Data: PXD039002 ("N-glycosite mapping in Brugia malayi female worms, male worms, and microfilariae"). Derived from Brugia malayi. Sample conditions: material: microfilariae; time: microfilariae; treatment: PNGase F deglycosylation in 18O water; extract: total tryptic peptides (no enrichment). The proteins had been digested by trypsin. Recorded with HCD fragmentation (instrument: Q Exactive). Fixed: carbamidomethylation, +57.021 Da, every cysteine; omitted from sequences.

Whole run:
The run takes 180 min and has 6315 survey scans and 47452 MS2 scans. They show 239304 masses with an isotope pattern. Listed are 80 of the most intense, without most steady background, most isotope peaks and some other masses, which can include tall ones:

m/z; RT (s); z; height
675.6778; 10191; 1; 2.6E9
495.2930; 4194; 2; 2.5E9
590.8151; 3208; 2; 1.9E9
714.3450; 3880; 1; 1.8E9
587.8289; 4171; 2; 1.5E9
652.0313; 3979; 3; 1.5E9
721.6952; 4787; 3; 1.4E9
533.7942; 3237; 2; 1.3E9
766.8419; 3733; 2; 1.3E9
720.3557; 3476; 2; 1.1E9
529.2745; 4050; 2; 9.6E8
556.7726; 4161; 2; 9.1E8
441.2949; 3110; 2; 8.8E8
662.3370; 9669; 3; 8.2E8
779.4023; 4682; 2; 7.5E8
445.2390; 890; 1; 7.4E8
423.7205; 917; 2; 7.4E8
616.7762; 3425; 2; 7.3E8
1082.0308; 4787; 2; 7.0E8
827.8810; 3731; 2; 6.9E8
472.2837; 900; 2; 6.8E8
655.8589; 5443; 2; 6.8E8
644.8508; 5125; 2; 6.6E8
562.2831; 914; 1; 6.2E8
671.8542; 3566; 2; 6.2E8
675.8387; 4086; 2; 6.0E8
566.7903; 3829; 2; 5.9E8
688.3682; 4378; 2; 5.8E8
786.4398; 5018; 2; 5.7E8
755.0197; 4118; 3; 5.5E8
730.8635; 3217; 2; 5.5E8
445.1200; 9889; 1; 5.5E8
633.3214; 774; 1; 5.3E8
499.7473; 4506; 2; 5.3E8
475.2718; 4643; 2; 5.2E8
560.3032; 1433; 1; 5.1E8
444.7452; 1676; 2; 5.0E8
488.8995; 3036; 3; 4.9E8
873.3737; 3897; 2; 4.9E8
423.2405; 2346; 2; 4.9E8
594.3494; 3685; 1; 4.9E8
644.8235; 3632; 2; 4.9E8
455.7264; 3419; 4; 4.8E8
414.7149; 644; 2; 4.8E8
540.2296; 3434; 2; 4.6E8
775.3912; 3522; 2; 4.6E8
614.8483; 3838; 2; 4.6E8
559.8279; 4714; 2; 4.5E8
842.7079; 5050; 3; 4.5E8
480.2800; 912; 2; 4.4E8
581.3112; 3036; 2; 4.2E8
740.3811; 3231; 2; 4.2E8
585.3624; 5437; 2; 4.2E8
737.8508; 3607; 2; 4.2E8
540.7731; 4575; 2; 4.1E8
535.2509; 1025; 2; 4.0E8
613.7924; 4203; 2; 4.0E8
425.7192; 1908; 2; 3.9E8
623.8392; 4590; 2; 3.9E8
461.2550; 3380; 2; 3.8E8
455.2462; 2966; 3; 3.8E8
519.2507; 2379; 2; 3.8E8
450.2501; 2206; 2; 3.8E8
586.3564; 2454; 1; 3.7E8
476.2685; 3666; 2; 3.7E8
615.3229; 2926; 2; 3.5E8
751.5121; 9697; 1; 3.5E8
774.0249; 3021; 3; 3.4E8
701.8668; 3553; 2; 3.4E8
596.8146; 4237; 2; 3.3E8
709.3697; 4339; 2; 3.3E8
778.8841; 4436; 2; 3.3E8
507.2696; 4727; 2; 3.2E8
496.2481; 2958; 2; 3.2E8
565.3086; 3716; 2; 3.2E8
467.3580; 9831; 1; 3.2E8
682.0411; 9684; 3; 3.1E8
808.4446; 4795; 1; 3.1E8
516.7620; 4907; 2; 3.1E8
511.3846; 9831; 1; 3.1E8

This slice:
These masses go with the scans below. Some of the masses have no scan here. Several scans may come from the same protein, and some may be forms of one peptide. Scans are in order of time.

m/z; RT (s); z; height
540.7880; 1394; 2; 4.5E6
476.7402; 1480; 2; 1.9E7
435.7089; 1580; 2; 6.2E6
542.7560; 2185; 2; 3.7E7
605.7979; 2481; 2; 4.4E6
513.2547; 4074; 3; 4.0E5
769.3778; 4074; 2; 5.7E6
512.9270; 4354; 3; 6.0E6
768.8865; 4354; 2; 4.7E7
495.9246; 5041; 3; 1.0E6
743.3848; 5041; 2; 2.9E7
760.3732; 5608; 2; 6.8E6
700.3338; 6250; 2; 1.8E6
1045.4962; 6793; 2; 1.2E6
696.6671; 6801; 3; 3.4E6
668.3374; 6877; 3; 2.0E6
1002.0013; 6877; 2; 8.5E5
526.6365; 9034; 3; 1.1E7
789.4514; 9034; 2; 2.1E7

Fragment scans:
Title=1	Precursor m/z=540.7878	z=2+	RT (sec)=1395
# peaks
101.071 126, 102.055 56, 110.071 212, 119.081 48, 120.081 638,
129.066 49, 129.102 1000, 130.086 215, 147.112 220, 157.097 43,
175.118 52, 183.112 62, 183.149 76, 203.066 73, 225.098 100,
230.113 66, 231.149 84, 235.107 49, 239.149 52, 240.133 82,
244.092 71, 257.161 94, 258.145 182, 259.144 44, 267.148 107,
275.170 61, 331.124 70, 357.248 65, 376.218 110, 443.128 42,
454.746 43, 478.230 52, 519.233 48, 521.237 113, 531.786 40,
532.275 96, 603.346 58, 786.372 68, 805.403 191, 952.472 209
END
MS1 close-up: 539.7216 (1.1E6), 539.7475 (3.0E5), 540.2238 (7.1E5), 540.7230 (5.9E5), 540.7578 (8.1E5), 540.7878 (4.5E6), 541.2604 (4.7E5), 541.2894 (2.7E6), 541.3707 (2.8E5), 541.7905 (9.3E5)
Best candidate: KFSDQVTQK, 99%
Identified fragments:
  101.07 imm(Q)
  120.08 imm(F)
  129.10 y1-H2O
  130.09 y1-NH3
  147.11 y1
  203.07 int SD
  230.11 int TQ
  235.11 int FS
  244.09 int DQ
  257.16 y2-H2O
  258.15 y2-NH3
  259.14 b2-NH3
  275.17 y2
  331.12 int SDQ
  376.22 y3
  478.23 b4
  531.79 p-H2O++
  532.28 p-NH3++
  603.35 y5
  805.40 y7
  952.47 y8

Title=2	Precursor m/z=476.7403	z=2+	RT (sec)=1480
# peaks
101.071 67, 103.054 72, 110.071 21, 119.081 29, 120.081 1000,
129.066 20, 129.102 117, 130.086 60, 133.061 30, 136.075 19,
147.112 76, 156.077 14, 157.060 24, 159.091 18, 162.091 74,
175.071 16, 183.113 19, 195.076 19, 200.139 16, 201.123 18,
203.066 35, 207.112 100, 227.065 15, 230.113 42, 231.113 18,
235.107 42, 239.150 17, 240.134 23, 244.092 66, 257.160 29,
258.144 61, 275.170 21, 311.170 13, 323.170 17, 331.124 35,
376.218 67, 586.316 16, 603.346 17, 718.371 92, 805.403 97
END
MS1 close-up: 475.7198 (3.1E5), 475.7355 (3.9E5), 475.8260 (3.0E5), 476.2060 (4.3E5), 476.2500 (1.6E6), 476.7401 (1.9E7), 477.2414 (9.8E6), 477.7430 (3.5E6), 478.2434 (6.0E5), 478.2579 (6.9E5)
Compared with scan 1, this peptide measures about 128.09 Da lighter. The peaks in common include scan 1's y1, y2, y3, y5 and y7.
Best candidate: FSDQVTQK, 99%
Identified fragments:
  101.07 imm(Q)
  120.08 imm(F)
  129.10 y1-H2O
  130.09 y1-NH3
  147.11 y1
  175.07 int SD-CO
  183.11 int VT-H2O
  201.12 int VT
  203.07 int SD
  207.11 a2
  230.11 int TQ
  235.11 b2
  244.09 int DQ
  257.16 y2-H2O
  258.14 y2-NH3
  275.17 y2
  331.12 int SDQ
  376.22 y3
  586.32 y5-NH3
  603.35 y5
  718.37 y6
  805.40 y7

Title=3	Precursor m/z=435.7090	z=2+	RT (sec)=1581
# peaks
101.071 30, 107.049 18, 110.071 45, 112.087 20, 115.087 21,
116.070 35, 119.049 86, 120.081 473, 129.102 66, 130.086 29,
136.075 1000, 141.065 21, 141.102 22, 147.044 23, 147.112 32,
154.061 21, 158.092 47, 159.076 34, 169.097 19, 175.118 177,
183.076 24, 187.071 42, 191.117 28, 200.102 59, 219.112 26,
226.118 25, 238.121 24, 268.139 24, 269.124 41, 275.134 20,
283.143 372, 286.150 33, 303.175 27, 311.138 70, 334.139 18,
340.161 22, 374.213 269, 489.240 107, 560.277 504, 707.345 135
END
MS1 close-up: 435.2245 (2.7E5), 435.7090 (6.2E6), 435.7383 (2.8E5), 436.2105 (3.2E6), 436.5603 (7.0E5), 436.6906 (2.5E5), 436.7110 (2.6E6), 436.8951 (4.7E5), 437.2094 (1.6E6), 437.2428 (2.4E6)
Best candidate: YFADAQR, 99%
Identified fragments:
  101.07 imm(Q)
  112.09 imm(R-NH3)
  120.08 imm(F)
  136.08 imm(Y)
  158.09 y1-NH3
  159.08 int AD-CO
  175.12 y1
  187.07 int AD
  191.12 int FA-CO
  200.10 int AQ
  219.11 int FA
  283.14 a2
  286.15 y2-NH3
  303.18 y2
  311.14 b2
  334.14 int FAD
  374.21 y3
  489.24 y4
  560.28 y5
  707.35 y6

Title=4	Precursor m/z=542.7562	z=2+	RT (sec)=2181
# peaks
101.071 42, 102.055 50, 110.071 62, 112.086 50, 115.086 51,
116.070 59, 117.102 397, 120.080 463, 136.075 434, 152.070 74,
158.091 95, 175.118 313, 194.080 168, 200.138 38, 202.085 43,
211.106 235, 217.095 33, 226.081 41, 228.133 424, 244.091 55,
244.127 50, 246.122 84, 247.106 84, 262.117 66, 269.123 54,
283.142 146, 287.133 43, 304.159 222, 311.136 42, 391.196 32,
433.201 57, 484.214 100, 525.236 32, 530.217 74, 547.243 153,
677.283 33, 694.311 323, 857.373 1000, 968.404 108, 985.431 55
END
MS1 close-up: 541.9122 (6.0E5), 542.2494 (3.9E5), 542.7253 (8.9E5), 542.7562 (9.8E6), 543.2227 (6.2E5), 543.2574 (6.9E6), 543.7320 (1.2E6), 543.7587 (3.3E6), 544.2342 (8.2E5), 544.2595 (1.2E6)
Best candidate: VQYFNEER, 99%
Identified fragments:
  101.07 imm(Q)
  102.06 imm(E)
  112.09 imm(R-NH3)
  120.08 imm(F)
  136.08 imm(Y)
  158.09 y1-NH3
  175.12 y1
  200.14 a2
  211.11 b2-NH3
  226.08 int NE-H2O
  228.13 b2
  244.09 int NE
  262.12 int FN
  283.14 int YF-CO
  287.13 y2-NH3
  304.16 y2
  311.14 int YF
  391.20 b3
  433.20 y3
  484.21 y7-H2O++
  530.22 y4-NH3
  547.24 y4
  677.28 y5-NH3
  694.31 y5
  857.37 y6
  968.40 y7-NH3
  985.43 y7

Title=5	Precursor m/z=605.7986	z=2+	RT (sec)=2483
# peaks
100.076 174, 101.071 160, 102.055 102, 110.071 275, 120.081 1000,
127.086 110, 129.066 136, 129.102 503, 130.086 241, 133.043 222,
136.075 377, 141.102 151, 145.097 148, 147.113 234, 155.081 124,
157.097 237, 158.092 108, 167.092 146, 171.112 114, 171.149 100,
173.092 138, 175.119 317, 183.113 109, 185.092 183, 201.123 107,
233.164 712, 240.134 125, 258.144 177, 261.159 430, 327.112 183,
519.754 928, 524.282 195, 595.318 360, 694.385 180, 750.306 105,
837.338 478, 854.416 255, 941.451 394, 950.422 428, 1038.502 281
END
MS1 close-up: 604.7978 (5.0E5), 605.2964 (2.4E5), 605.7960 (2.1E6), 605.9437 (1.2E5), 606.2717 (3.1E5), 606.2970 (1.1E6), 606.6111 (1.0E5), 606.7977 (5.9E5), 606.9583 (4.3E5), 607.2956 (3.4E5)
Best candidate: ATPSCVAFTTR, 99%
Identified fragments:
  120.08 imm(F)
  133.04 imm(C(cam))
  145.10 a2
  155.08 b2-H2O
  157.10 int PS-CO
  158.09 y1-NH3
  171.11 int VA
  173.09 b2
  175.12 y1
  185.09 int PS
  519.75 y9++
  524.28 y4
  595.32 y5
  694.39 y6
  854.42 y7
  941.45 y8
  1038.50 y9

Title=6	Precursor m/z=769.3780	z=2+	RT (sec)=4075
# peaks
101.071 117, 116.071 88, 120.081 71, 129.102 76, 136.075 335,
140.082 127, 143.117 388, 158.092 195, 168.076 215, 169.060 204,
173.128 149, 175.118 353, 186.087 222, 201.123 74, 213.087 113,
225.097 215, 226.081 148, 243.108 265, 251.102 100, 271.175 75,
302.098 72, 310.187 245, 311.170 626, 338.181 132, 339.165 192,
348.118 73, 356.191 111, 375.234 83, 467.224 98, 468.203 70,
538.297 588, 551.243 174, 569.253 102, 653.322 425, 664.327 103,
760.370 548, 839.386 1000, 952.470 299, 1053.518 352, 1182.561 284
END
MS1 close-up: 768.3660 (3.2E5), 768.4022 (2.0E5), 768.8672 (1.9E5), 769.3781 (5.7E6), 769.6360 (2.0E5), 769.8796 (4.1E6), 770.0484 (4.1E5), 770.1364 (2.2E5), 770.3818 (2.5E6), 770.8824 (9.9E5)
Best candidate: QGGIETIAN(deam)DYSLR, 98%
Identified fragments:
  101.07 a1
  136.08 imm(Y)
  158.09 a2
  168.08 b2-H2O
  169.06 b2-NH3
  173.13 int SL-CO
  175.12 y1
  186.09 b2
  201.12 int SL
  225.10 b3-H2O
  226.08 b3-NH3
  243.11 b3
  251.10 int YS
  271.18 y2-NH3
  302.10 int AN(deam)D
  338.18 b4-H2O
  339.17 b4-NH3
  356.19 b4
  375.23 y3
  467.22 b5-H2O
  468.20 b5-NH3
  538.30 y4
  569.25 b6-NH3
  653.32 y5
  760.37 p-H2O++
  839.39 y7
  952.47 y8
  1053.52 y9
  1182.56 y10

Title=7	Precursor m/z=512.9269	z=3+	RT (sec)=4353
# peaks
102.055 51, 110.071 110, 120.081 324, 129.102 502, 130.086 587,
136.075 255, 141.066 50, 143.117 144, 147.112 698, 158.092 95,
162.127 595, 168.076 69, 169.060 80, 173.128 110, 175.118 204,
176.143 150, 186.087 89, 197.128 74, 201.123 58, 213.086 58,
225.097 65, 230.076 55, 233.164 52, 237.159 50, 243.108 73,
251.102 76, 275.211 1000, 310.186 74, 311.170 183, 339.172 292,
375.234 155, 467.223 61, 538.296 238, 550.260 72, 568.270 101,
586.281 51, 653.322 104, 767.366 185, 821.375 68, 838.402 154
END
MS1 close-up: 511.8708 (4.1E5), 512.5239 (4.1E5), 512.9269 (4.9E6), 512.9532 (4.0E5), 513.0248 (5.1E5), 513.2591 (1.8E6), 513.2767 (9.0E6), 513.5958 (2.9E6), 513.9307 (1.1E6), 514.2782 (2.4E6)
Relative to scan 6, the neutral mass is about 0.98 Da lighter. The peaks in common include scan 6's b2, b3, y1, y3, y4 and y5. Shifted by that mass: scan 6's y7 to 838.40.
Best candidate: QGGIETIANDYSLR, 99%
Identified fragments:
  102.06 imm(E)
  136.08 imm(Y)
  158.09 a2
  168.08 b2-H2O
  169.06 b2-NH3
  175.12 y1
  186.09 b2
  225.10 b3-H2O
  243.11 b3
  375.23 y3
  467.22 b5-H2O
  538.30 y4
  568.27 b6-H2O
  586.28 b6
  653.32 y5
  767.37 y6
  821.38 y7-NH3
  838.40 y7

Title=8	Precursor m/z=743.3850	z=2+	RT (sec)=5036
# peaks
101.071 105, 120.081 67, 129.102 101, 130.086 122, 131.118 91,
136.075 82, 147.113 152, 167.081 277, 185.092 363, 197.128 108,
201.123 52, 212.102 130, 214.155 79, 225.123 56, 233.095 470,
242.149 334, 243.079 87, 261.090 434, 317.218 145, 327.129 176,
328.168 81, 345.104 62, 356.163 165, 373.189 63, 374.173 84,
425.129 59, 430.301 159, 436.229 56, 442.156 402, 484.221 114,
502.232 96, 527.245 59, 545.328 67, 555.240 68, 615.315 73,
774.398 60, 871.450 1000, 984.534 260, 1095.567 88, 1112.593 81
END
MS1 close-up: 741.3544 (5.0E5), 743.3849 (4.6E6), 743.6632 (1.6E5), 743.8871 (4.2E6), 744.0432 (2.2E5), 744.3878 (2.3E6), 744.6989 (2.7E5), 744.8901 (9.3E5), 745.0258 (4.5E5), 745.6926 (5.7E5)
Best candidate: EMIQLPNDDIGLK, 99%
Identified fragments:
  101.07 imm(Q)
  129.10 y1-H2O
  130.09 y1-NH3
  147.11 y1
  212.10 int PN
  214.16 int IQ-CO
  233.10 a2
  242.15 int IQ
  243.08 b2-H2O
  261.09 b2
  317.22 y3
  327.13 int PND
  345.10 int NDD
  356.16 b3-H2O
  373.19 int MIQ
  374.17 b3
  430.30 y4
  436.23 y8++
  442.16 int PNDD
  484.22 b4-H2O
  502.23 b4
  545.33 y5
  555.24 int PNDDI
  615.32 b5
  774.40 y7
  871.45 y8
  984.53 y9
  1095.57 y10-NH3
  1112.59 y10

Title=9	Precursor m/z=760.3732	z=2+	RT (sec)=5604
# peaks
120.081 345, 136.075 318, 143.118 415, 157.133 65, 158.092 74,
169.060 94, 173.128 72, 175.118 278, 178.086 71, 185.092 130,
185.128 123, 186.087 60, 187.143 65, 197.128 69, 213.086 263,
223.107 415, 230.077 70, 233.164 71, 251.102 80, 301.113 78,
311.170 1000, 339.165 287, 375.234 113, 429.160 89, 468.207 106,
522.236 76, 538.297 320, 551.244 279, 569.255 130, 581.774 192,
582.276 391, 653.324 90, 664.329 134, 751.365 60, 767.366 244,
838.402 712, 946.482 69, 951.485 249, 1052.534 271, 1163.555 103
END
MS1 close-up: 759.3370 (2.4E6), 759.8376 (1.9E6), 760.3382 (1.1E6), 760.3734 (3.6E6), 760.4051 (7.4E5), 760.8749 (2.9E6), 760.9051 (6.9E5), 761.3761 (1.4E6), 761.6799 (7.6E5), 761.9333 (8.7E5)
Against scan 7, this peptide measures about 17.03 Da lighter. Shared peaks include scan 7's y1, y3, y4, y5, y6 and y7. Shifted by that mass: scan 7's b2 to 169.06, b6 to 569.26.
Best candidate: (pyro)-QGGIETIANDYSLR, 99%
Identified fragments:
  136.08 imm(Y)
  157.13 int IA-CO
  158.09 y1-NH3
  169.06 b2
  175.12 y1
  185.13 int IA
  186.09 int AN
  223.11 int YS-CO
  230.08 int ND
  251.10 int YS
  301.11 int AND
  311.17 a4
  339.17 b4
  375.23 y3
  468.21 b5
  538.30 y4
  551.24 b6-H2O
  569.26 b6
  653.32 y5
  664.33 b7-H2O
  751.37 p-H2O++
  767.37 y6
  838.40 y7
  951.49 y8
  1052.53 y9
  1163.56 y10-H2O

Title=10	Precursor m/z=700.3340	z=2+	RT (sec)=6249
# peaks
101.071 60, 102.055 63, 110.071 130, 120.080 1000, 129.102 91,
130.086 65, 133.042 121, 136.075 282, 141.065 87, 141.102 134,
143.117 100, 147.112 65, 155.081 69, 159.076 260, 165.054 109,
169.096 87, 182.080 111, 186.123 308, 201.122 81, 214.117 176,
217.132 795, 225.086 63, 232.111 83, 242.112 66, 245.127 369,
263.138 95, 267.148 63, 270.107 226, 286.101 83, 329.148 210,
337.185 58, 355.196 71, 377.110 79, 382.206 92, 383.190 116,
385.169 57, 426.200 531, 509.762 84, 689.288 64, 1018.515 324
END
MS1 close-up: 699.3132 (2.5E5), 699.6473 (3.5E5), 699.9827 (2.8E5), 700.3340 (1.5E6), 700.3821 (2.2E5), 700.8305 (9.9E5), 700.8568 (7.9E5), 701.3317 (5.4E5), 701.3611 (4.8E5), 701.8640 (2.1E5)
Best candidate: NVTDCVVSVPFY, 75%
Identified fragments:
  120.08 imm(F)
  133.04 imm(C(cam))
  136.08 imm(Y)
  182.08 y1
  186.12 a2
  214.12 b2
  329.15 y2
  377.11 int TDC
  426.20 y3
  689.29 b6

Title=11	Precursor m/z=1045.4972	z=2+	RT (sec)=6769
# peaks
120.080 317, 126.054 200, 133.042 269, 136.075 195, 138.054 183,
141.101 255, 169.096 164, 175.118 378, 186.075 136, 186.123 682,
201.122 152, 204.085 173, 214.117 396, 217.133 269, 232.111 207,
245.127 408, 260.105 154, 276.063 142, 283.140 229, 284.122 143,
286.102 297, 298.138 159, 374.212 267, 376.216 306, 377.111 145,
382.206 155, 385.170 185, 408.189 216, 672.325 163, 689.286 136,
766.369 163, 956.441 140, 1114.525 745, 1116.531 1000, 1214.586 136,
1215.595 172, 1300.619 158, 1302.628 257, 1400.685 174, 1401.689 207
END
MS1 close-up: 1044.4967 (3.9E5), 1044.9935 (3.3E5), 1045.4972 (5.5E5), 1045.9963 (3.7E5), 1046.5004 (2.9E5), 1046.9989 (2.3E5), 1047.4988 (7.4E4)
Best candidate: NVTDCVVSVPFYFADAQR selected as M+2, 80%
Identified fragments:
  120.08 imm(F)
  133.04 imm(C(cam))
  136.08 imm(Y)
  175.12 y1
  186.12 a2
  214.12 b2
  298.14 b3-NH3
  374.21 y3
  377.11 int TDC
  408.19 int PFY
  689.29 b6
  956.44 b9-H2O
  1114.53 y9
  1300.62 y11

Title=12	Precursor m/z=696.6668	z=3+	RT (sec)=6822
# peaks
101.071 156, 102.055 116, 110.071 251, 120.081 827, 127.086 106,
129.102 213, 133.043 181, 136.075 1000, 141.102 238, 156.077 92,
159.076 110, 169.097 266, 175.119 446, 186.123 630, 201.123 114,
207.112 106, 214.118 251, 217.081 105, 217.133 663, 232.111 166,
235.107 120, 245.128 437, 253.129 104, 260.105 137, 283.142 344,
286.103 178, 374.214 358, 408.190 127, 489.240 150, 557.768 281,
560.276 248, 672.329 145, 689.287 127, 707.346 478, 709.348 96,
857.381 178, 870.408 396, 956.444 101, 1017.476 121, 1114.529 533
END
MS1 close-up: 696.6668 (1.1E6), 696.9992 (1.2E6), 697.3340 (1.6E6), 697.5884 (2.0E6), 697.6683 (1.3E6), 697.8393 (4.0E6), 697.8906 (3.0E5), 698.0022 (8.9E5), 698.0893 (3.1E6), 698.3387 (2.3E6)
Against scan 3, the neutral mass is about 1217.58 Da heavier. Recurring here: scan 3's y1, y3, y4, y5 and y6.
Best candidate: NVTDCVVSVPFYFADAQR, 99%
Identified fragments:
  101.07 imm(Q)
  120.08 imm(F)
  133.04 imm(C(cam))
  136.08 imm(Y)
  175.12 y1
  186.12 a2
  201.12 int VT
  214.12 b2
  217.08 int TD
  217.13 int PF-CO
  232.11 int CV-CO
  245.13 int PF
  260.11 int CV
  374.21 y3
  408.19 int PFY
  489.24 y4
  557.77 y9++
  560.28 y5
  689.29 b6
  707.35 y6
  857.38 b8-H2O
  870.41 y7
  956.44 b9-H2O
  1017.48 y8
  1114.53 y9

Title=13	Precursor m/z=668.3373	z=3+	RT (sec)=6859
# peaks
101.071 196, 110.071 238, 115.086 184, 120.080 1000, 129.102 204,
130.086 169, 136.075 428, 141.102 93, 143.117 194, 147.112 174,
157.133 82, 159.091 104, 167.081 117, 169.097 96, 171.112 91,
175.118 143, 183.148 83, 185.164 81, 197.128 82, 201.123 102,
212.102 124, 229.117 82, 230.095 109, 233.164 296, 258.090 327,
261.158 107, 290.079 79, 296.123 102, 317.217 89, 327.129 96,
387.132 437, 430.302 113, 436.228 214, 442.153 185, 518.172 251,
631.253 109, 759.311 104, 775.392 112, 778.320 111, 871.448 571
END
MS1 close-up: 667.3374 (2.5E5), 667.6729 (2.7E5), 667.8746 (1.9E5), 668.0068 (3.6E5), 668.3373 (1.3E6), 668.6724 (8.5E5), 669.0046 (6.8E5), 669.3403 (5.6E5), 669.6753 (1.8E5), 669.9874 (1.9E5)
Compared with scan 8, the neutral mass is about 517.23 Da heavier. Shared peaks include that scan's y1, y3, y4, y8 and y8++. Moved by the same mass: that scan's b2 to 778.32 (b6 here).
Best candidate: FIPCEMIQLPNDDIGLK, 90%
Identified fragments:
  101.07 imm(Q)
  120.08 imm(F)
  129.10 y1-H2O
  130.09 y1-NH3
  147.11 y1
  233.16 a2
  261.16 b2
  317.22 y3
  327.13 int PND
  387.13 int PCE
  430.30 y4
  436.23 y8++
  442.15 int PNDD
  518.17 int PCEM
  631.25 int PCEMI
  759.31 int PCEMIQ
  778.32 b6
  871.45 y8

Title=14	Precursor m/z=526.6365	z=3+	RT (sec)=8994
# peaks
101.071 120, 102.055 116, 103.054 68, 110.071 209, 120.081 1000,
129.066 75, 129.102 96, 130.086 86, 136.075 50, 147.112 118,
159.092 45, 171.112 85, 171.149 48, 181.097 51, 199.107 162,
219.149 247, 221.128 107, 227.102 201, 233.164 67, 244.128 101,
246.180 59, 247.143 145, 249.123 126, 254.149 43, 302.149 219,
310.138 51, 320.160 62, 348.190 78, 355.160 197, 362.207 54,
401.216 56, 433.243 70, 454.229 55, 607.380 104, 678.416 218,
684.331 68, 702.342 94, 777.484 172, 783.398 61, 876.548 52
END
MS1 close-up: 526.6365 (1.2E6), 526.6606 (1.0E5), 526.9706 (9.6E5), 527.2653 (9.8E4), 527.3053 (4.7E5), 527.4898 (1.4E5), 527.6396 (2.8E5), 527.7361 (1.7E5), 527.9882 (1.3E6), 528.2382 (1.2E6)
Best candidate: VFTPEQVVATFLVK, 99%
Identified fragments:
  101.07 imm(Q)
  102.06 imm(E)
  120.08 imm(F)
  129.10 y1-H2O
  130.09 y1-NH3
  147.11 y1
  171.11 int VA
  181.10 int TP-H2O
  199.11 int TP
  219.15 a2
  221.13 int FT-CO
  227.10 int PE
  246.18 y2
  247.14 b2
  249.12 int FT
  302.15 int ATF-H2O
  320.16 int ATF
  348.19 b3
  355.16 int PEQ
  362.21 int TFL
  433.24 int ATFL
  454.23 int PEQV
  607.38 y5
  678.42 y6
  684.33 b6-H2O
  702.34 b6
  777.48 y7
  783.40 b7-H2O
  876.55 y8

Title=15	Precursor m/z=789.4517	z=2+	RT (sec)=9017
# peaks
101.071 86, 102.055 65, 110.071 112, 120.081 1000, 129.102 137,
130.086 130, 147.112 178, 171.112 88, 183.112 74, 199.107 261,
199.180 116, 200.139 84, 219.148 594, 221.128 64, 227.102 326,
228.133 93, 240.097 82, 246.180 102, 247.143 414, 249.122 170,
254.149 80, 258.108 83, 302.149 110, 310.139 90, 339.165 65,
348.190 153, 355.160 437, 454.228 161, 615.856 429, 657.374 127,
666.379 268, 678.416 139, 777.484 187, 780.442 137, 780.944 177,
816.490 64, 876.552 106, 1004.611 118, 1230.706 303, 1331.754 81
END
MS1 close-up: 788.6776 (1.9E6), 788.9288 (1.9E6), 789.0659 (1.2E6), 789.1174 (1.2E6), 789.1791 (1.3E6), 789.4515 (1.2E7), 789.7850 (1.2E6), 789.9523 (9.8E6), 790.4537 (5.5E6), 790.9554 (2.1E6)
The same neutral mass as scan 14, in a different charge state and at about the same time. The peaks in common include scan 14's b2, b3, y1, y2, y6, y7 and y8.
Best candidate: VFTPEQVVATFLVK, 99%
Identified fragments:
  101.07 imm(Q)
  102.06 imm(E)
  120.08 imm(F)
  129.10 y1-H2O
  130.09 y1-NH3
  147.11 y1
  171.11 int VA
  199.11 int TP
  200.14 int QV-CO
  219.15 a2
  221.13 int FT-CO
  227.10 int PE
  228.13 int QV
  240.10 int EQ-H2O
  246.18 y2
  247.14 b2
  249.12 int FT
  258.11 int EQ
  348.19 b3
  355.16 int PEQ
  454.23 int PEQV
  615.86 y11++
  657.37 y12-H2O++
  666.38 y12++
  678.42 y6
  777.48 y7
  780.44 p-H2O++
  780.94 p-H2O++ iso1
  876.55 y8
  1004.61 y9
  1230.71 y11
  1331.75 y12

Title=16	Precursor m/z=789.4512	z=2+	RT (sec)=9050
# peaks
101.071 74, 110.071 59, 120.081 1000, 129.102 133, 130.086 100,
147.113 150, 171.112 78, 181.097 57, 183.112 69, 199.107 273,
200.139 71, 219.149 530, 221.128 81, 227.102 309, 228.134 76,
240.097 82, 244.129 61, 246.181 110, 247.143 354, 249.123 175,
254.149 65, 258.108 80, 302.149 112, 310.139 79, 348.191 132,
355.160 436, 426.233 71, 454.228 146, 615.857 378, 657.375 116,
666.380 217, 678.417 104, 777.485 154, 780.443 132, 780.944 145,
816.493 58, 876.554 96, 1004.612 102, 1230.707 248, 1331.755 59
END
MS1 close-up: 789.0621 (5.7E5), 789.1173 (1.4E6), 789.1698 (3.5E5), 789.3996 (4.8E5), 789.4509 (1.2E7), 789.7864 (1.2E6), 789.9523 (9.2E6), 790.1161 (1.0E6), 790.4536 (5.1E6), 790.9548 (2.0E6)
The same neutral mass as scan 14, at another charge. The peaks in common include that scan's b2, b3, y1, y2, y6, y7 and y8.
Best candidate: VFTPEQVVATFLVK, 99%
Identified fragments:
  101.07 imm(Q)
  120.08 imm(F)
  129.10 y1-H2O
  130.09 y1-NH3
  147.11 y1
  171.11 int VA
  181.10 int TP-H2O
  199.11 int TP
  200.14 int QV-CO
  219.15 a2
  221.13 int FT-CO
  227.10 int PE
  228.13 int QV
  240.10 int EQ-H2O
  246.18 y2
  247.14 b2
  249.12 int FT
  258.11 int EQ
  348.19 b3
  355.16 int PEQ
  454.23 int PEQV
  615.86 y11++
  657.38 y12-H2O++
  666.38 y12++
  678.42 y6
  777.49 y7
  780.44 p-H2O++
  780.94 p-H2O++ iso1
  876.55 y8
  1004.61 y9
  1230.71 y11
  1331.76 y12

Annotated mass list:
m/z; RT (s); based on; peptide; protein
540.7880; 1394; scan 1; KFSDQVTQK; bma-hsp-110
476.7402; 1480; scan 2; FSDQVTQK; bma-hsp-110
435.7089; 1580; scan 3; YFADAQR; bma-hsp-110
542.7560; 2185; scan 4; VQYFNEER; bma-hsp-110
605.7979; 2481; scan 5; ATPSCVAFTTR; bma-hsp-110
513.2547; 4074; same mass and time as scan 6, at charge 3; QGGIETIAN(deam)DYSLR; bma-hsp-110
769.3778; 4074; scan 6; QGGIETIAN(deam)DYSLR; bma-hsp-110
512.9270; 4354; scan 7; QGGIETIANDYSLR; bma-hsp-110
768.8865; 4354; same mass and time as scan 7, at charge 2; QGGIETIANDYSLR; bma-hsp-110
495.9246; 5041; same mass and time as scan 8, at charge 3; EMIQLPNDDIGLK; bma-hsp-110
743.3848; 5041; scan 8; EMIQLPNDDIGLK; bma-hsp-110
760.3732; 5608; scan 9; (pyro)-QGGIETIANDYSLR; bma-hsp-110
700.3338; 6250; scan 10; NVTDCVVSVPFY (uncertain); bma-hsp-110, if the peptide is right
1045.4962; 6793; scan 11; NVTDCVVSVPFYFADAQR selected as M+2 (uncertain); bma-hsp-110, if the peptide is right
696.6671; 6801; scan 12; NVTDCVVSVPFYFADAQR; bma-hsp-110
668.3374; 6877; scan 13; FIPCEMIQLPNDDIGLK; bma-hsp-110
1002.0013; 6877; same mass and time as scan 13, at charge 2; FIPCEMIQLPNDDIGLK; bma-hsp-110
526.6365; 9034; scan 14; VFTPEQVVATFLVK; bma-hsp-110
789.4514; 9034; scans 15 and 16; VFTPEQVVATFLVK; bma-hsp-110

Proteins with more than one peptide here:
- Scans 1, 2, 3, 4, 5, 6, 7, 8, 9, 12, 13, 14, 15 and 16: 10 peptides of BMA-HSP-110 (bma-hsp-110, A0A0K0IYH1). These scans cover residues 20-44, 74-82, 86-124 and 138-155 of its 817 residues. Scans 10 and 11 may belong here too.